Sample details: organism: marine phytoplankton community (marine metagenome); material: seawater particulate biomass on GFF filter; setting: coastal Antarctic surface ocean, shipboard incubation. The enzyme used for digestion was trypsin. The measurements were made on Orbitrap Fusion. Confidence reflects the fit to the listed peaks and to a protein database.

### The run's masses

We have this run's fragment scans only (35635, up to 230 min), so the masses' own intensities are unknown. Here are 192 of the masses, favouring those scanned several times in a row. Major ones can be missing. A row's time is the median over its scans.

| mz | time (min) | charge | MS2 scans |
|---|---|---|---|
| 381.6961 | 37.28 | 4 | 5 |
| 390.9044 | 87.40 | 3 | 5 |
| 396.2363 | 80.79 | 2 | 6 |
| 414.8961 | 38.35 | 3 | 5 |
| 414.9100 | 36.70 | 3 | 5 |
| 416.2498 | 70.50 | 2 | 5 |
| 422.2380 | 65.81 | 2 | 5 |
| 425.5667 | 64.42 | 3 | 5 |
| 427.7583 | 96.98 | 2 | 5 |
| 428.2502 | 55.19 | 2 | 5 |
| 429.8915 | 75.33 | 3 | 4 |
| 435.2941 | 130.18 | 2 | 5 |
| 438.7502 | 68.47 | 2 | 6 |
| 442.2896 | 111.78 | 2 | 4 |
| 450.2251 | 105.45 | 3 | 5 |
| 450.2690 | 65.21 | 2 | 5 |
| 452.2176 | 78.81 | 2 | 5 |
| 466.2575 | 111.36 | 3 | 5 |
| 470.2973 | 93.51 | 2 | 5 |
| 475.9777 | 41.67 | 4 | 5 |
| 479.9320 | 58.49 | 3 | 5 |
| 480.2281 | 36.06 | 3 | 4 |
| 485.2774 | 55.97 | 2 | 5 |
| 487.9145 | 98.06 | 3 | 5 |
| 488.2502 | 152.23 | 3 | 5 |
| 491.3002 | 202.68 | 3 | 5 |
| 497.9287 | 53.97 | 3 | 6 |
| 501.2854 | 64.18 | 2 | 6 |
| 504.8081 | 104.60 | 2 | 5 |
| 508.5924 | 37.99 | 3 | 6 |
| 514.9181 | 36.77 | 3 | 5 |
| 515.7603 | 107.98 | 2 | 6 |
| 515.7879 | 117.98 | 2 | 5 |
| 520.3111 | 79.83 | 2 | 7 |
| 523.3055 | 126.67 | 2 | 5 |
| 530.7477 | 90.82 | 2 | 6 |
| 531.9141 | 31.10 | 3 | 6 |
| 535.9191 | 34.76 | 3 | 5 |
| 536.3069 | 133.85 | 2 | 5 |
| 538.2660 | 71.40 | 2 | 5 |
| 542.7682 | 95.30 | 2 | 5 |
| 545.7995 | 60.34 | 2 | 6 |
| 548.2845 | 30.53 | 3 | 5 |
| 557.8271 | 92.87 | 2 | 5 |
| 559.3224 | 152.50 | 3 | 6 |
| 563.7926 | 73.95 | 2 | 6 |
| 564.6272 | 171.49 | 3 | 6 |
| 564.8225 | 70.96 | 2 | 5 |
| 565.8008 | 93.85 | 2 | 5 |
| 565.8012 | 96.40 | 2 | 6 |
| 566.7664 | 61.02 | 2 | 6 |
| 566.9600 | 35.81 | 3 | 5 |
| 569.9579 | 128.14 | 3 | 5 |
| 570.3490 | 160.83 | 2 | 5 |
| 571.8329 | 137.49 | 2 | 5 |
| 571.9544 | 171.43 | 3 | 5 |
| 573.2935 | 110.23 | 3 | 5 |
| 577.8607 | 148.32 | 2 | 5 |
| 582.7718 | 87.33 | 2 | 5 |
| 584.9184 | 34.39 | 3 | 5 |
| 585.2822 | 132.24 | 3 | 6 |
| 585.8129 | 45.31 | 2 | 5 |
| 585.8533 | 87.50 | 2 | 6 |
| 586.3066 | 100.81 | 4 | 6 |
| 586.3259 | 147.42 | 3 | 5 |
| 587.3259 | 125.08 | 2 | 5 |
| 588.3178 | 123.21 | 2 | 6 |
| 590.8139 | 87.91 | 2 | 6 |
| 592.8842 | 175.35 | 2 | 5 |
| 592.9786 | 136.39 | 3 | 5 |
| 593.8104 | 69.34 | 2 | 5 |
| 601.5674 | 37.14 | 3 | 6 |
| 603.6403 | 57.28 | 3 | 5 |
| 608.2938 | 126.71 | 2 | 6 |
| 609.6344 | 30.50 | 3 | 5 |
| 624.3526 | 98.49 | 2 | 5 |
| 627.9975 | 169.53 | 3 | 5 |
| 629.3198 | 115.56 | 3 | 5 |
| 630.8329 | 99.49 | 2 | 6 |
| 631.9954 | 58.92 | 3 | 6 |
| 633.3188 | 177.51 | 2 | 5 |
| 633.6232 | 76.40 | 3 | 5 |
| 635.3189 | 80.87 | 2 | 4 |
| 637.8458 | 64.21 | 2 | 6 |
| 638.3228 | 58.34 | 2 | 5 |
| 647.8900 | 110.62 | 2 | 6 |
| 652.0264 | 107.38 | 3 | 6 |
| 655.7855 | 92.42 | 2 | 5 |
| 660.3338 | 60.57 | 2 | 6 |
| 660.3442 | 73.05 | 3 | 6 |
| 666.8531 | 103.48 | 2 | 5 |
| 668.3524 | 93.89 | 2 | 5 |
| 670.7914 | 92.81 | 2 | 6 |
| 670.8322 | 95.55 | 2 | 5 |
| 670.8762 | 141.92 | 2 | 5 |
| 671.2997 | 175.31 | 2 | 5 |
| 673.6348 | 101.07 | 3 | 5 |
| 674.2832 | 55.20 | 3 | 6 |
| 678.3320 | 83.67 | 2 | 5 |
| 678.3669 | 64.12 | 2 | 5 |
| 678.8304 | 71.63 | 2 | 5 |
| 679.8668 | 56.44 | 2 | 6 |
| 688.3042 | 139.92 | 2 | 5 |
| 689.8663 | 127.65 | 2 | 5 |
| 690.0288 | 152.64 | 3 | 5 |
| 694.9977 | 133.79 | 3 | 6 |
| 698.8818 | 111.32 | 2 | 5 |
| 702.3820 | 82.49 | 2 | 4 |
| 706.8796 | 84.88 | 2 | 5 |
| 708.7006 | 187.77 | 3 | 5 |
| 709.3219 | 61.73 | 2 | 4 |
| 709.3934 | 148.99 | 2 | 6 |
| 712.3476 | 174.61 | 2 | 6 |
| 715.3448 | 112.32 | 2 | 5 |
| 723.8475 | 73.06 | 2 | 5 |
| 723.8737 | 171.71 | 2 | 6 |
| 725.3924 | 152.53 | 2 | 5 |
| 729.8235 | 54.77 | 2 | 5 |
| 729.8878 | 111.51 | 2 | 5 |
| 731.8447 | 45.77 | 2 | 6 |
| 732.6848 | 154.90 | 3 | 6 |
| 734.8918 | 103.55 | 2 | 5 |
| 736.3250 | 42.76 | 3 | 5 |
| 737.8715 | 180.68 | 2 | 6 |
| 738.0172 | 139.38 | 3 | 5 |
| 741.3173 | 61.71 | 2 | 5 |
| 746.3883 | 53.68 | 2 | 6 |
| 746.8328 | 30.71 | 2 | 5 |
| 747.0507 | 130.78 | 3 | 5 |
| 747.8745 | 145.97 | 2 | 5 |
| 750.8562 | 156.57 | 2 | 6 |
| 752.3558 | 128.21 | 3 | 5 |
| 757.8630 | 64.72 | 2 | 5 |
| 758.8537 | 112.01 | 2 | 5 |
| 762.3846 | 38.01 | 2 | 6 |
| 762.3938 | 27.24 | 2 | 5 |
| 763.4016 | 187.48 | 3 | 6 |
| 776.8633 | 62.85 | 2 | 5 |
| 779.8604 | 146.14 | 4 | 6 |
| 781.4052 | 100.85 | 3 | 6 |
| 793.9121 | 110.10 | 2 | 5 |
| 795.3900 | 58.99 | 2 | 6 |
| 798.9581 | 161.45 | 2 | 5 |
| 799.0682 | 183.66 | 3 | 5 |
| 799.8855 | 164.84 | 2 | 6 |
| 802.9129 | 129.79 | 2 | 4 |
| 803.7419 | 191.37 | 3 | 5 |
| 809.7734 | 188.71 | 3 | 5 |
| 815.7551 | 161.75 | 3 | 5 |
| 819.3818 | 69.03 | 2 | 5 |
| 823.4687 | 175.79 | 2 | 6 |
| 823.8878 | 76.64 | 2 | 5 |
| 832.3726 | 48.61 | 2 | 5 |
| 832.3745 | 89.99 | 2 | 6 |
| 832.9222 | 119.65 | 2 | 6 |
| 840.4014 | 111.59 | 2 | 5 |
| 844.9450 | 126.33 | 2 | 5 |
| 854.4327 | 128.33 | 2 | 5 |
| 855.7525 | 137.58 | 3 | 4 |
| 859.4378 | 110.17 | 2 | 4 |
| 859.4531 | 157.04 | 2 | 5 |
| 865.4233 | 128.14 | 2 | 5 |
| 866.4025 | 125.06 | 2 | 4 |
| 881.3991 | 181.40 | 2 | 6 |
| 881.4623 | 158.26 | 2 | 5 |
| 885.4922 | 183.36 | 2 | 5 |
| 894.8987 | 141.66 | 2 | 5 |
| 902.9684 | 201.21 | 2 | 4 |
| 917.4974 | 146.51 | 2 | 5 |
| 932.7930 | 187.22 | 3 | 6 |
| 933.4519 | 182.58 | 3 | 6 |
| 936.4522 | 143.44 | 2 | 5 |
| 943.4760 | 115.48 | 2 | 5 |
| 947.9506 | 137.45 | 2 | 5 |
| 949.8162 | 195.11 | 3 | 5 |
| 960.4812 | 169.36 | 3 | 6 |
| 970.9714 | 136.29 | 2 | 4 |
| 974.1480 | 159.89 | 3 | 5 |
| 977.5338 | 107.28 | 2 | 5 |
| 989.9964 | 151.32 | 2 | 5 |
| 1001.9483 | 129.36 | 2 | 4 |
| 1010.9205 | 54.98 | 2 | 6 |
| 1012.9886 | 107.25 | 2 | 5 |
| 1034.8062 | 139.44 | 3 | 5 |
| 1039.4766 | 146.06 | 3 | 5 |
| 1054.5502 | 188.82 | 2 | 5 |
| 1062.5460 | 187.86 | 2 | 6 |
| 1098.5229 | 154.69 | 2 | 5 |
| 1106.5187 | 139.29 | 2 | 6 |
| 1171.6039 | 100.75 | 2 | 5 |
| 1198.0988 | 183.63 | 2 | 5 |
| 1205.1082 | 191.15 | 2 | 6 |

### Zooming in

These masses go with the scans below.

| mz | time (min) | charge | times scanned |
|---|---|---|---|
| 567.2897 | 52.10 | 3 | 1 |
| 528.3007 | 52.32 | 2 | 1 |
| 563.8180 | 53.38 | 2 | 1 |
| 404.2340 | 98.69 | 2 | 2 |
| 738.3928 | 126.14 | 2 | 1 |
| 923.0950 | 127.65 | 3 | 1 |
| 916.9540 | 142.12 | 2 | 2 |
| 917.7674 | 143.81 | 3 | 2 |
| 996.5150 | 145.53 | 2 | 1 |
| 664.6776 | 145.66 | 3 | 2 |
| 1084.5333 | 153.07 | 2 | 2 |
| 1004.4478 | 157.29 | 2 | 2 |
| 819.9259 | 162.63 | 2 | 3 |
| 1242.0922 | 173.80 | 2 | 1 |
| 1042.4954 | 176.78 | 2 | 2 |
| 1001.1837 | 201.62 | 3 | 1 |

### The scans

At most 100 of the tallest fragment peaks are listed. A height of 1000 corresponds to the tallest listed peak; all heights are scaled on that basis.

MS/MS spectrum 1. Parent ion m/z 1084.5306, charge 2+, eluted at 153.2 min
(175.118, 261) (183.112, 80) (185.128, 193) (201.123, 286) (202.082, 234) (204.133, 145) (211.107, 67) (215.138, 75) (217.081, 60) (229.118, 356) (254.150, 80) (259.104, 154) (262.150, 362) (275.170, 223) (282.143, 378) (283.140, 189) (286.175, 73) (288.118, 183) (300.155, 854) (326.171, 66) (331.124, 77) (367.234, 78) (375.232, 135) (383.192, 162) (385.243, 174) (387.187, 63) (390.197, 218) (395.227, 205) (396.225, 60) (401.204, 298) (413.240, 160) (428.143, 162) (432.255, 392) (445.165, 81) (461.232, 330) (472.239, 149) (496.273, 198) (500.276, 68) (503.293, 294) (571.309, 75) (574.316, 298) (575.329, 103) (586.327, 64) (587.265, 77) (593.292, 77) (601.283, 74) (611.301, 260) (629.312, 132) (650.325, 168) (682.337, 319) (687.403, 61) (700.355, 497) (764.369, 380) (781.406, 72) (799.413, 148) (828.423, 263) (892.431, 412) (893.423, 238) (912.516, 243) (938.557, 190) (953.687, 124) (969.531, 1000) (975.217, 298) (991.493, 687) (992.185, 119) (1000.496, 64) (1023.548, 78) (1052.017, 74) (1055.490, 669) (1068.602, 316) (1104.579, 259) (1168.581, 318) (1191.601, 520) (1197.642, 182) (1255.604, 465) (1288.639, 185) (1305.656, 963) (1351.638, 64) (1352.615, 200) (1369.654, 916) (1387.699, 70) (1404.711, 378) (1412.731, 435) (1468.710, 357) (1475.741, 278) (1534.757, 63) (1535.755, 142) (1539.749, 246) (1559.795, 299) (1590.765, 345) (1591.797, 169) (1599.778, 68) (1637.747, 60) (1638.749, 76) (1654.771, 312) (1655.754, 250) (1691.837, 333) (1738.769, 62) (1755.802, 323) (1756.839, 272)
Call: EVALTDAVNSLYQNM(+15.99)AGLSR, probability 0.99
Identified fragments:
mz,ion
175.118,y1
185.128,int. AL
201.123,a2
202.082,int. NS
211.107,b2-H2O
215.138,int. LT
217.081,int. TD
229.118,b2
262.150,y2
282.143,b3-H2O
286.175,int. ALT
288.118,int. TDA
300.155,b3
375.232,y3
385.243,a4
387.187,int. TDAV
395.227,b4-H2O
401.204,int. ALTD
413.240,b4
432.255,y4
496.273,b5-H2O
503.293,y5
586.327,y6-CH4SO
611.301,b6-H2O
629.312,b6
650.325,y6
682.337,b7-H2O
700.355,b7
764.369,y7
781.406,b8-H2O
799.413,b8
892.431,y8
991.493,y9-CH4SO
1000.496,b10
1055.490,y9
1104.579,y10-CH4SO
1168.581,y10
1191.601,y11-CH4SO
1255.604,y11
1305.656,y12-CH4SO
1351.638,y12-H2O
1352.615,y12-NH3
1369.654,y12
1387.699,b13-NH3
1404.711,b13
1468.710,y13
1539.749,y14
1637.747,y15-NH3
1638.749,y15-NH3 M+1
1654.771,y15
1691.837,y16-CH4SO
1755.802,y16

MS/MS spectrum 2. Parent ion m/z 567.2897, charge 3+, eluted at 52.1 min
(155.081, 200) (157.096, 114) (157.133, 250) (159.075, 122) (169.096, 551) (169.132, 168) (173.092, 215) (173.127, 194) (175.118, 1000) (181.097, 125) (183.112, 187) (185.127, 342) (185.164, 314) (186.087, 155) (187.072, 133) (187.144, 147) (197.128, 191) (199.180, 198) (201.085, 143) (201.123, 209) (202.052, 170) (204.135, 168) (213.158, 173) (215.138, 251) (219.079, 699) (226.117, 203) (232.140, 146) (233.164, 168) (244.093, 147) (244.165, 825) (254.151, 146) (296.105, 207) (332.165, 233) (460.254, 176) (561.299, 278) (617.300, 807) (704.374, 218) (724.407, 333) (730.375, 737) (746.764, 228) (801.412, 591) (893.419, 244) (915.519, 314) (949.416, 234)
Call: none found

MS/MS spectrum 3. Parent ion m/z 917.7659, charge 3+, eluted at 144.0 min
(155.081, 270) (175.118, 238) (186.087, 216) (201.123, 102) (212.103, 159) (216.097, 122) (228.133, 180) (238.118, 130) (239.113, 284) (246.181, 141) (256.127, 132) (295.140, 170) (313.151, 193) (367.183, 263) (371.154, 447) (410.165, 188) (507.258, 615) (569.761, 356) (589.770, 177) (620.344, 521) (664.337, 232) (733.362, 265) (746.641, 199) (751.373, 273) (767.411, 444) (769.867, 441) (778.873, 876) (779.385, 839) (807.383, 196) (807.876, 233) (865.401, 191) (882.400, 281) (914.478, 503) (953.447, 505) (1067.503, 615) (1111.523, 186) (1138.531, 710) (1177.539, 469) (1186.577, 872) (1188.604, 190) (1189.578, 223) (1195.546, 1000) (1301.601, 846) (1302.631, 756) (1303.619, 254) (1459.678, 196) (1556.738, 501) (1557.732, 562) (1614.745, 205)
Call: HTGPGTLSMANAGPGTN(+0.98)GSQFFLC(+57.02)TVK, probability 0.98
Identified fragments:
mz,ion
155.081,int. GP
186.087,int. AN
201.123,int. LS
212.103,int. GPG
216.097,int. SQ
238.118,int. TGP-H2O
239.113,b2
246.181,y2
256.127,int. TGP
313.151,int. TGPG
367.183,b8-H2O^2
371.154,int. PGTN(+0.98)
507.258,y4
569.761,b12^2
589.770,b13-NH3^2
620.344,y5
664.337,b7
733.362,b8-H2O
751.373,b8
767.411,y6
769.867,y14-H2O^2
778.873,y14^2
807.383,y15^2
882.400,b9
914.478,y7
953.447,b10
1067.503,b11
1138.531,b12
1177.539,b13-H2O
1186.577,y10
1195.546,b13
1301.601,y11
1459.678,y13
1556.738,y14
1557.732,y14 M+1

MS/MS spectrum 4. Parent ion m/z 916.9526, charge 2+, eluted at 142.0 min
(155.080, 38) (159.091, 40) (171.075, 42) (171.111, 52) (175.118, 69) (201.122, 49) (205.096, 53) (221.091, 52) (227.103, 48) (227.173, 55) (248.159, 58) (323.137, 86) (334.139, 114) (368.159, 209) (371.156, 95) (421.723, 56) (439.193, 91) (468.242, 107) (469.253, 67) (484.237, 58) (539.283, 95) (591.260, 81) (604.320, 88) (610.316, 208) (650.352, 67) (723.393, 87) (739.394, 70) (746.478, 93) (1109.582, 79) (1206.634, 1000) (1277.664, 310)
Call: STYGFAPTGDILAAGYTK, probability 0.90
Identified fragments:
mz,ion
171.075,b2-H2O
205.096,int. GF
221.091,int. YG
227.173,int. IL
248.159,y2
334.139,b3-H2O
368.159,int. YGF
371.156,int. PTGD
439.193,int. YGFA
468.242,y4
484.237,int. PTGDI
539.283,y5
610.316,y6
723.393,y7
1109.582,y11
1206.634,y12
1277.664,y13

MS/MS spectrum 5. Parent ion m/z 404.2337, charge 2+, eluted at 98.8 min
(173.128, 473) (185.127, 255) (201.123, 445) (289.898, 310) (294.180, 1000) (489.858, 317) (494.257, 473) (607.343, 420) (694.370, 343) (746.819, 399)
Call: not identified

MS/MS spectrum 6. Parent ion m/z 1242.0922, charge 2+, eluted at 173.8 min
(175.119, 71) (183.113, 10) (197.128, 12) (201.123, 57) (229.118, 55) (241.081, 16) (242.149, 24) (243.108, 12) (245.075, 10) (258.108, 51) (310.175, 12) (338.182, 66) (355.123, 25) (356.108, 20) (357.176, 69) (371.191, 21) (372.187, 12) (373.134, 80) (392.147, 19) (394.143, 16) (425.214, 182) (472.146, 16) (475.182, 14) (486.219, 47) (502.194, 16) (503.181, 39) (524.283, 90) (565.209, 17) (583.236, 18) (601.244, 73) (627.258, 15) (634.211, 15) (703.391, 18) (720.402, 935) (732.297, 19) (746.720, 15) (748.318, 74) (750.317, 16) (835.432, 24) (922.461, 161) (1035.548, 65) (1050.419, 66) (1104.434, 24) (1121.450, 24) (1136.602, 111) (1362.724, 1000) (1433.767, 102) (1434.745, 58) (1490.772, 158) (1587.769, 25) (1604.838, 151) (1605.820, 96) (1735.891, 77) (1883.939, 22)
Call: DLQEDFMNGAP(+15.99)ITISDPVVSYR, probability 0.99
Identified fragments:
mz,ion
175.119,y1
197.128,int. PV
201.123,a2
229.118,b2
242.149,int. LQ
243.108,int. NGA
245.075,int. ED
258.108,int. QE
338.182,y2
355.123,int. QED-H2O
357.176,b3
371.191,int. LQE
373.134,int. QED
392.147,int. EDF
394.143,int. DFM
425.214,y3
486.219,b4
524.283,y4
583.236,b5-H2O
601.244,b5
720.402,y6
748.318,b6
835.432,y7
922.461,y8
1035.548,y9
1050.419,b9
1104.434,b10-NH3
1121.450,b10
1136.602,y10
1362.724,y12
1433.767,y13
1490.772,y14
1604.838,y15

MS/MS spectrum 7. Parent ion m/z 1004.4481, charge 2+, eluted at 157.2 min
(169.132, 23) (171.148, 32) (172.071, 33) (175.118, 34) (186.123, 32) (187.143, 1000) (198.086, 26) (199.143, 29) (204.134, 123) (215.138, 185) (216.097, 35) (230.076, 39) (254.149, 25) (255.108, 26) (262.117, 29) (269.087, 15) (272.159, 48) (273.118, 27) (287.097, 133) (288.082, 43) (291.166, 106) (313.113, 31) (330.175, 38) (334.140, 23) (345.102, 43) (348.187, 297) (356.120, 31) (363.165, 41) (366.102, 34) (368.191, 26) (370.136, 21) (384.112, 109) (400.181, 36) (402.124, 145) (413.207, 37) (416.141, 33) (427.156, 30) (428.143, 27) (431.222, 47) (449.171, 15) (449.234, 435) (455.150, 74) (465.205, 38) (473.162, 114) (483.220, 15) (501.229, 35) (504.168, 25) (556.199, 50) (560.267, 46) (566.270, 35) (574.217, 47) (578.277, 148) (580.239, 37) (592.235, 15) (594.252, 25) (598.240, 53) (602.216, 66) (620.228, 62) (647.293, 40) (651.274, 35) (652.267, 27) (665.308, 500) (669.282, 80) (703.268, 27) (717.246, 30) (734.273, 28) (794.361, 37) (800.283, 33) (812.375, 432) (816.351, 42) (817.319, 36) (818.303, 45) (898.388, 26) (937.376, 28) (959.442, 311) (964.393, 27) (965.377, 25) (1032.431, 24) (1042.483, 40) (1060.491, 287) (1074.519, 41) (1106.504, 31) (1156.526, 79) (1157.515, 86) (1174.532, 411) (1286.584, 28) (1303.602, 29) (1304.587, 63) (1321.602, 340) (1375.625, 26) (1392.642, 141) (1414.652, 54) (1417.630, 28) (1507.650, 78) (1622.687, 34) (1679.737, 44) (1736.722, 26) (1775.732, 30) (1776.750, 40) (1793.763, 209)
Call: TIGGGDDAFNTFFSETGSGK, probability 0.99
Identified fragments:
mz,ion
172.071,int. GGG
186.123,y2-H2O
187.143,a2
198.086,int. NT-H2O
204.134,y2
215.138,b2
216.097,int. NT
230.076,int. GGD
254.149,b3-H2O
262.117,int. FN
272.159,b3
287.097,int. GGGD
288.082,int. GDD
291.166,y3
330.175,y4-H2O
334.140,int. DAF
345.102,int. GGDD
348.187,y4
363.165,int. FNT
368.191,b5-H2O
431.222,y5-H2O
449.234,y5
483.220,b6-H2O
501.229,b6
560.267,y6-H2O
578.277,y6
598.240,b7-H2O
647.293,y7-H2O
665.308,y7
669.282,b8-H2O
794.361,y8-H2O
812.375,y8
816.351,b9-H2O
959.442,y9
1032.431,b11-NH3
1042.483,y10-H2O
1060.491,y10
1156.526,y11-H2O
1157.515,y11-NH3
1174.532,y11
1303.602,y12-H2O
1321.602,y12
1392.642,y13
1622.687,y15
1736.722,y17
1775.732,y18-H2O
1776.750,y18-H2O M+1
1793.763,y18

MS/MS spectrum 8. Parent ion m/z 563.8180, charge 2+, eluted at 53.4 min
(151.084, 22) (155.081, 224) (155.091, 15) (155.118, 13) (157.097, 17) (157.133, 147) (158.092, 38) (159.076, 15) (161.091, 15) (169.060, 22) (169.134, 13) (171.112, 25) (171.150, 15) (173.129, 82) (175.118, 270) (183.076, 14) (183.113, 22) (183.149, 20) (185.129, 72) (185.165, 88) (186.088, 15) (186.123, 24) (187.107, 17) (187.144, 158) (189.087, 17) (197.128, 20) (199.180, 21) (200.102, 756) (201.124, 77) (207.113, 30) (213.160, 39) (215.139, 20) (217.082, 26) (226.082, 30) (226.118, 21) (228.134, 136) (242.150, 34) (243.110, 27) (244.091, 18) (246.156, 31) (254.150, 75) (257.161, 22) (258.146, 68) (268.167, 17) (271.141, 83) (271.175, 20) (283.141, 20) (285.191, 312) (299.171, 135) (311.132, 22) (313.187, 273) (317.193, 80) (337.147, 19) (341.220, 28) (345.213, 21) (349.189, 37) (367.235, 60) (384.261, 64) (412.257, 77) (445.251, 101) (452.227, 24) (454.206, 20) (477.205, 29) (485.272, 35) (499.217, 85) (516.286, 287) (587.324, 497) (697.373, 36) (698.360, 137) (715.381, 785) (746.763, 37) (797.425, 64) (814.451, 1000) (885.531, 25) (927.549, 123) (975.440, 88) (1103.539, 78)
Call: GAAIVQAAQAAR, probability 0.99
Identified fragments:
mz,ion
157.133,int. AI-CO
158.092,y1-NH3
175.118,y1
185.129,int. AI
185.165,int. IV-CO
200.102,b3
213.160,int. IV
228.134,int. VQ
246.156,y2
271.141,int. QAA
285.191,a4
299.171,int. VQA
313.187,b4
317.193,y3
341.220,int. IVQ
384.261,a5
412.257,b5
445.251,y4
516.286,y5
587.324,y6
698.360,y7-NH3
715.381,y7
797.425,y8-NH3
814.451,y8

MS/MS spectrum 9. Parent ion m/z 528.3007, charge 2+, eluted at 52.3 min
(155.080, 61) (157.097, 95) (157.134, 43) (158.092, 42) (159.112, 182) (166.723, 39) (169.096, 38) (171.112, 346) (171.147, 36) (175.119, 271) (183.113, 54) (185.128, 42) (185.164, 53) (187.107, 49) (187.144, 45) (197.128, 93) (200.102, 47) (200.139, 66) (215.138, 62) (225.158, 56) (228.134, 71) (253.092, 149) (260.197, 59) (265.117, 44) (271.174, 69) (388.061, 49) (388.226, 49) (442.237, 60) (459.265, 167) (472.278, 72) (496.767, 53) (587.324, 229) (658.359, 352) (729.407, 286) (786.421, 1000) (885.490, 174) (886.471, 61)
Call: GLVGAAQANVR, probability 0.99
Identified fragments:
mz,ion
157.097,int. VG
158.092,y1-NH3
171.112,b2
175.119,y1
200.102,int. AQ
228.134,int. VGA
388.226,y3
442.237,y4-NH3
459.265,y4
587.324,y5
658.359,y6
729.407,y7
786.421,y8
885.490,y9

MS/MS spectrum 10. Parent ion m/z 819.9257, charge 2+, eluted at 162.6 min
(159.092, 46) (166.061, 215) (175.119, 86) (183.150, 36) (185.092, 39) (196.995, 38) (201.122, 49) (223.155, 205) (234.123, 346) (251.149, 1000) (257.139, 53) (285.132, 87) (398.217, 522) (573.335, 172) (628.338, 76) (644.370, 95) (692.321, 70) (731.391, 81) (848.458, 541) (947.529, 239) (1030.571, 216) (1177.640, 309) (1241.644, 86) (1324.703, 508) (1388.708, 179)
Call: LHFFM(+15.99)VGFAPLTSR, probability 0.99
Identified fragments:
mz,ion
175.119,y1
223.155,a2
251.149,b2
257.139,int. HF-CO
285.132,int. HF
398.217,b3
573.335,y5
644.370,y6
692.321,b5
848.458,y8
947.529,y9
1030.571,y10-CH4SO
1177.640,y11-CH4SO
1241.644,y11
1324.703,y12-CH4SO
1388.708,y12

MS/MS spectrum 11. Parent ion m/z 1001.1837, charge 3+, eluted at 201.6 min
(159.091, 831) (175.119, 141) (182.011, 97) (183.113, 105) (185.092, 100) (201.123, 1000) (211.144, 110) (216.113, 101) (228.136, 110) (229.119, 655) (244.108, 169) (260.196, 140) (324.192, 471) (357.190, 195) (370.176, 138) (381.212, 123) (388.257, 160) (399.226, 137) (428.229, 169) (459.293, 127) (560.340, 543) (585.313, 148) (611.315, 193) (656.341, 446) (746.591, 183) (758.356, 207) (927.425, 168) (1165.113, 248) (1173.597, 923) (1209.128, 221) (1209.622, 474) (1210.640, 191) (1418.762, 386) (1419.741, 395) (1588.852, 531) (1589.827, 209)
Call: EVLGWAPSTTLEEGLGYTHTWITAQIK, probability 0.90
Identified fragments:
mz,ion
159.091,imm. W
185.092,int. PS
201.123,a2
216.113,int. GW-CO
228.136,int. GLG
229.119,b2
244.108,int. GW
260.196,y2
324.192,b3-H2O
357.190,int. LGW
381.212,b4-H2O
388.257,y3
399.226,b4
428.229,int. LGWA
459.293,y4
560.340,y5
585.313,b5
656.341,b6
1173.597,y21^2
1209.128,y22^2
1209.622,y22^2 M+1
1418.762,y12
1588.852,y14

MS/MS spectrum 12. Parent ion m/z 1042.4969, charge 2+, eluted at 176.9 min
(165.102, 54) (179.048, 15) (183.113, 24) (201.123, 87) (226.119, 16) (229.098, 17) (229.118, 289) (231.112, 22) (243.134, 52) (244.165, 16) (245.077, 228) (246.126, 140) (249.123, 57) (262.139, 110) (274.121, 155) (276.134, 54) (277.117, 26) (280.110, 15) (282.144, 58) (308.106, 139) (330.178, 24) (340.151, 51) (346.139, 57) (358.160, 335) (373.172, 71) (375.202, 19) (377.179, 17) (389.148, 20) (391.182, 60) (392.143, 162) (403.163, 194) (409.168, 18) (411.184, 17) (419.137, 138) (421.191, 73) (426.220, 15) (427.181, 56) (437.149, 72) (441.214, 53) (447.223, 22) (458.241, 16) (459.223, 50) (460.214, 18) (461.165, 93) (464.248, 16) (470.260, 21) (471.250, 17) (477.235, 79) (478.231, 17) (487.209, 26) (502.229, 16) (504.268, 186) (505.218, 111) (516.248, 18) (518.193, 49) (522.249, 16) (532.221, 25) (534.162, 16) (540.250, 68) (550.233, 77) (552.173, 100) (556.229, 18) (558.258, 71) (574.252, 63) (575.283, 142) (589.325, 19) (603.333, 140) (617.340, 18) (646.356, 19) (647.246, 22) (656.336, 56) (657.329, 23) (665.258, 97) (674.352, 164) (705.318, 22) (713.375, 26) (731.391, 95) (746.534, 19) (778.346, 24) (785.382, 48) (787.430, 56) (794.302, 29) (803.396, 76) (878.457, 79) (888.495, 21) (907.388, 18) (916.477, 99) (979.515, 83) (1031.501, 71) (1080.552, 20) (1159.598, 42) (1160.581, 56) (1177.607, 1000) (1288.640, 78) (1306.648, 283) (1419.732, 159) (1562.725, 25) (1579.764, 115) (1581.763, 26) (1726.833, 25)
Call: IDEFC(+57.02)LEPTTFQVLEDK, probability 0.99
Identified fragments:
mz,ion
201.123,a2
229.118,b2
231.112,int. TF-H2O
243.134,int. LE
245.077,int. DE
246.126,int. C(+57.02)L-CO
249.123,int. TF
262.139,y2
274.121,int. C(+57.02)L
276.134,int. FQ
277.117,int. EF
280.110,int. FC(+57.02)-CO
308.106,int. FC(+57.02)
340.151,b3-H2O
358.160,b3
373.172,y3-H2O
375.202,int. FQV
377.179,int. TFQ
391.182,y3
392.143,int. DEF
403.163,int. C(+57.02)LE
419.137,int. EFC(+57.02)-H2O
421.191,int. FC(+57.02)L
437.149,int. EFC(+57.02)
447.223,int. PTTF
470.260,int. QVLE
478.231,int. TTFQ
504.268,y4
550.233,int. EFC(+57.02)L
552.173,int. DEFC(+57.02)
575.283,int. PTTFQ
603.333,y5
647.246,b5-H2O
665.258,b5
674.352,int. PTTFQV
713.375,y6-H2O
731.391,y6
778.346,b6
878.457,y7
907.388,b7
979.515,y8
1080.552,y9
1159.598,y10-H2O
1160.581,y10-NH3
1177.607,y10
1288.640,y11-H2O
1306.648,y11
1419.732,y12
1562.725,b13-H2O
1579.764,y13
1726.833,y14

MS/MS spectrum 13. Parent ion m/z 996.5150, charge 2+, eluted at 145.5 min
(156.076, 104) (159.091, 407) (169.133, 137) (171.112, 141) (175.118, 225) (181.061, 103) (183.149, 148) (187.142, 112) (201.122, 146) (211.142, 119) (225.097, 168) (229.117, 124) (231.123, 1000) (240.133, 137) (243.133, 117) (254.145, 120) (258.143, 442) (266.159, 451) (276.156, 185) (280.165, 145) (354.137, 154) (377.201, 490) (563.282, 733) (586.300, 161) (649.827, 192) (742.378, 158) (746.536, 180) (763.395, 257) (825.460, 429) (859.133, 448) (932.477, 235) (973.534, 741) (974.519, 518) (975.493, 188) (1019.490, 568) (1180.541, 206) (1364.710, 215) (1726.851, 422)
Call: KHSEFINYPISLWTEK, probability 0.99
Identified fragments:
mz,ion
159.091,imm. W
183.149,int. PI-CO
201.122,int. IS
211.142,int. PI
225.097,int. HS
258.143,y2-H2O
266.159,b2
276.156,y2
354.137,int. HSE
377.201,y3
563.282,y4
649.827,b11-H2O^2
742.378,b6
763.395,y6
932.477,y15^2
973.534,y8
1019.490,b8
1726.851,y14

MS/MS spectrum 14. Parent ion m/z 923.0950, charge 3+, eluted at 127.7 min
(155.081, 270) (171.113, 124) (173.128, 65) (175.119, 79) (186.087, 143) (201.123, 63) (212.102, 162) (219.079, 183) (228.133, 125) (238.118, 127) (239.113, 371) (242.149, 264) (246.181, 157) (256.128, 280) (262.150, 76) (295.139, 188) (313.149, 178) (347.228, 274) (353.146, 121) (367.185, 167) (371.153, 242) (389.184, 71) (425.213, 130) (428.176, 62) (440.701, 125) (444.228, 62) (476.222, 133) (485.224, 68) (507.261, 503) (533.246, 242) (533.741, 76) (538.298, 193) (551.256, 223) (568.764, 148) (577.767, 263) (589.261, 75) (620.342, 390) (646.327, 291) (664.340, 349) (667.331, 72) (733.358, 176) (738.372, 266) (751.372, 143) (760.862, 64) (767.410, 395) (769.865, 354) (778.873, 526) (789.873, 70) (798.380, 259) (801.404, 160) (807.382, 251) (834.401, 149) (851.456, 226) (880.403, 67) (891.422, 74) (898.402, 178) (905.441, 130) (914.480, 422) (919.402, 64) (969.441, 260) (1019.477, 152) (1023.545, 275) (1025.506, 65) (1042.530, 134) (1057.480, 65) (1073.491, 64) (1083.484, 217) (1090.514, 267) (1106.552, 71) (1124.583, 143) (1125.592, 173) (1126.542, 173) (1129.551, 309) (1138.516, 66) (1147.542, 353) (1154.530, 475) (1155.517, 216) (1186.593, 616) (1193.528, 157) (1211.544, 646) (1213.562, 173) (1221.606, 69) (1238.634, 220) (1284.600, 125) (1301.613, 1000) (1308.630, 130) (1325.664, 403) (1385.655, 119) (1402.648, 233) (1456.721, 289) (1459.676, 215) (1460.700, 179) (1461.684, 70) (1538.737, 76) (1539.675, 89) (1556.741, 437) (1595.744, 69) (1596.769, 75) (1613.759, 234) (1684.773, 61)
Compared with scan 3, this peptide measures about 15.99 Da heavier. The peaks in common include scan 3's y6, y7, y10, y11, y13, y14, y14^2 and y15^2. Shifted by that mass, divided by the ion's charge: scan 3's b9 to 898.402, b10 to 969.441, b11 to 1083.484, b12 to 1154.530, b12^2 to 577.767.
Call: HTGPGTLSM(+15.99)ANAGPGTN(+0.98)GSQFFLC(+57.02)TVK, probability 0.99
Identified fragments:
mz,ion
155.081,int. GP
173.128,int. LS-CO
186.087,int. AN
201.123,int. LS
212.102,int. GPG
219.079,int. M(+15.99)A
238.118,int. TGP-H2O
239.113,b2
246.181,y2
256.128,int. TGP
313.149,int. TGPG
347.228,y3
367.185,b8-H2O^2
371.153,int. PGTN(+0.98)
428.176,int. PGTN(+0.98)G
440.701,b9-H2O^2
476.222,b10-H2O^2
485.224,b10^2
507.261,y4
533.246,b6-H2O
533.741,b11-NH3^2
551.256,b6
568.764,b12-H2O^2
577.767,b12^2
620.342,y5
646.327,b7-H2O
664.340,b7
733.358,b8-H2O
751.372,b8
767.410,y6
769.865,y14-H2O^2
778.873,y14^2
798.380,y15-H2O^2
807.382,y15^2
880.403,b9-H2O
891.422,y17-NH3^2
898.402,b9
905.441,b10-CH4SO
914.480,y7
969.441,b10
1025.506,y8-NH3
1042.530,y8
1083.484,b11
1147.542,b13-CH4SO
1154.530,b12
1186.593,y10
1193.528,b13-H2O
1211.544,b13
1284.600,y11-NH3
1301.613,y11
1385.655,y12-NH3
1402.648,y12
1459.676,y13
1538.737,y14-H2O
1556.741,y14
1595.744,y15-H2O
1613.759,y15
1684.773,y16

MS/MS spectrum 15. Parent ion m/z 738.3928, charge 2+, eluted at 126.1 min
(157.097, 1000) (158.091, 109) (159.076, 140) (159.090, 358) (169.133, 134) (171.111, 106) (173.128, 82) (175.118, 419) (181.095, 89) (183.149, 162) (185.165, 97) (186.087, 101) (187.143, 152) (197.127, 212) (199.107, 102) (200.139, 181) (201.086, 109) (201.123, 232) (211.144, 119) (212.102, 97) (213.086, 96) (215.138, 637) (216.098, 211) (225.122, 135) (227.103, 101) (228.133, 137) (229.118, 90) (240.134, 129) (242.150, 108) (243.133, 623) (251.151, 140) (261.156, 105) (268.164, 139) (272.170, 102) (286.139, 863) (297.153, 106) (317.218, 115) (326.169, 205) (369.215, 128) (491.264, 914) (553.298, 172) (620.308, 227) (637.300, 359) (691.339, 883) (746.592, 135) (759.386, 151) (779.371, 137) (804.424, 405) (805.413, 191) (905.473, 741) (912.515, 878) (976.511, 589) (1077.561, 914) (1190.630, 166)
Call: GVELTATLAEC(+71.04)GLK, probability 0.90
Identified fragments:
mz,ion
157.097,b2
171.111,int. GL
187.143,int. LT-CO
197.127,int. LT-H2O
201.086,int. AE
201.123,int. VE-CO
215.138,int. LT
225.122,int. EL-H2O
229.118,int. VE
243.133,int. EL
286.139,b3
317.218,y3
491.264,y4
553.298,b6-H2O
620.308,y5
691.339,y6
804.424,y7
905.473,y8
976.511,y9
1077.561,y10
1190.630,y11

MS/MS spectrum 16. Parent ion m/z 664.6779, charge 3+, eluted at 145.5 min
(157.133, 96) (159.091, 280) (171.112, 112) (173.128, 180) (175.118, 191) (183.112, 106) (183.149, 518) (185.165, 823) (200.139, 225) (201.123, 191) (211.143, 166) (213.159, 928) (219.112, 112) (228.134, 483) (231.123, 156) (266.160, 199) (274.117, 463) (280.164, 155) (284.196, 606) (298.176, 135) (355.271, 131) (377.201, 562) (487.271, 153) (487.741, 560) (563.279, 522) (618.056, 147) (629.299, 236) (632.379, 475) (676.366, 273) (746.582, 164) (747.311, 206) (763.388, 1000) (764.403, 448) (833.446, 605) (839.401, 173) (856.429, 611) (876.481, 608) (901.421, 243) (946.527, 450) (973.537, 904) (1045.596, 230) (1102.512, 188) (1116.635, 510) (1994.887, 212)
The same neutral mass as scan 13, in a different charge state and at about the same time. Shared peaks include that scan's b2, y3, y4, y6 and y8.
Call: KHSEFINYPISLWTEK, probability 0.99
Identified fragments:
mz,ion
159.091,imm. W
266.160,b2
280.164,int. PIS-H2O
298.176,int. PIS
377.201,y3
487.271,y8^2
563.279,y4
629.299,b5
676.366,y5
763.388,y6
839.401,b7-NH3
856.429,b7
876.481,y7
973.537,y8

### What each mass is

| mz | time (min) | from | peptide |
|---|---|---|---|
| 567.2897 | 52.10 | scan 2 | unassigned |
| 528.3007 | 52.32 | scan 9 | GLVGAAQANVR |
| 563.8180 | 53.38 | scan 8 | GAAIVQAAQAAR |
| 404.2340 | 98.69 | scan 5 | unassigned |
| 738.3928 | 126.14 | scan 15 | GVELTATLAEC(+71.04)GLK |
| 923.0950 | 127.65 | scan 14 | HTGPGTLSM(+15.99)ANAGPGTN(+0.98)GSQFFLC(+57.02)TVK |
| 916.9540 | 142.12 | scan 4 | STYGFAPTGDILAAGYTK |
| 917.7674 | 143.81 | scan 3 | HTGPGTLSMANAGPGTN(+0.98)GSQFFLC(+57.02)TVK |
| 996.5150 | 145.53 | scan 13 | KHSEFINYPISLWTEK |
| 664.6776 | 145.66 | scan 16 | KHSEFINYPISLWTEK |
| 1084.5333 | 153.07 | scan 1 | EVALTDAVNSLYQNM(+15.99)AGLSR |
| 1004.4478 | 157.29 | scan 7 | TIGGGDDAFNTFFSETGSGK |
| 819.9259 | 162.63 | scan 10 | LHFFM(+15.99)VGFAPLTSR |
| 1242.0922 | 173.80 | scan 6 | DLQEDFMNGAP(+15.99)ITISDPVVSYR |
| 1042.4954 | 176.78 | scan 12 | IDEFC(+57.02)LEPTTFQVLEDK |
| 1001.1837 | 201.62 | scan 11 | EVLGWAPSTTLEEGLGYTHTWITAQIK |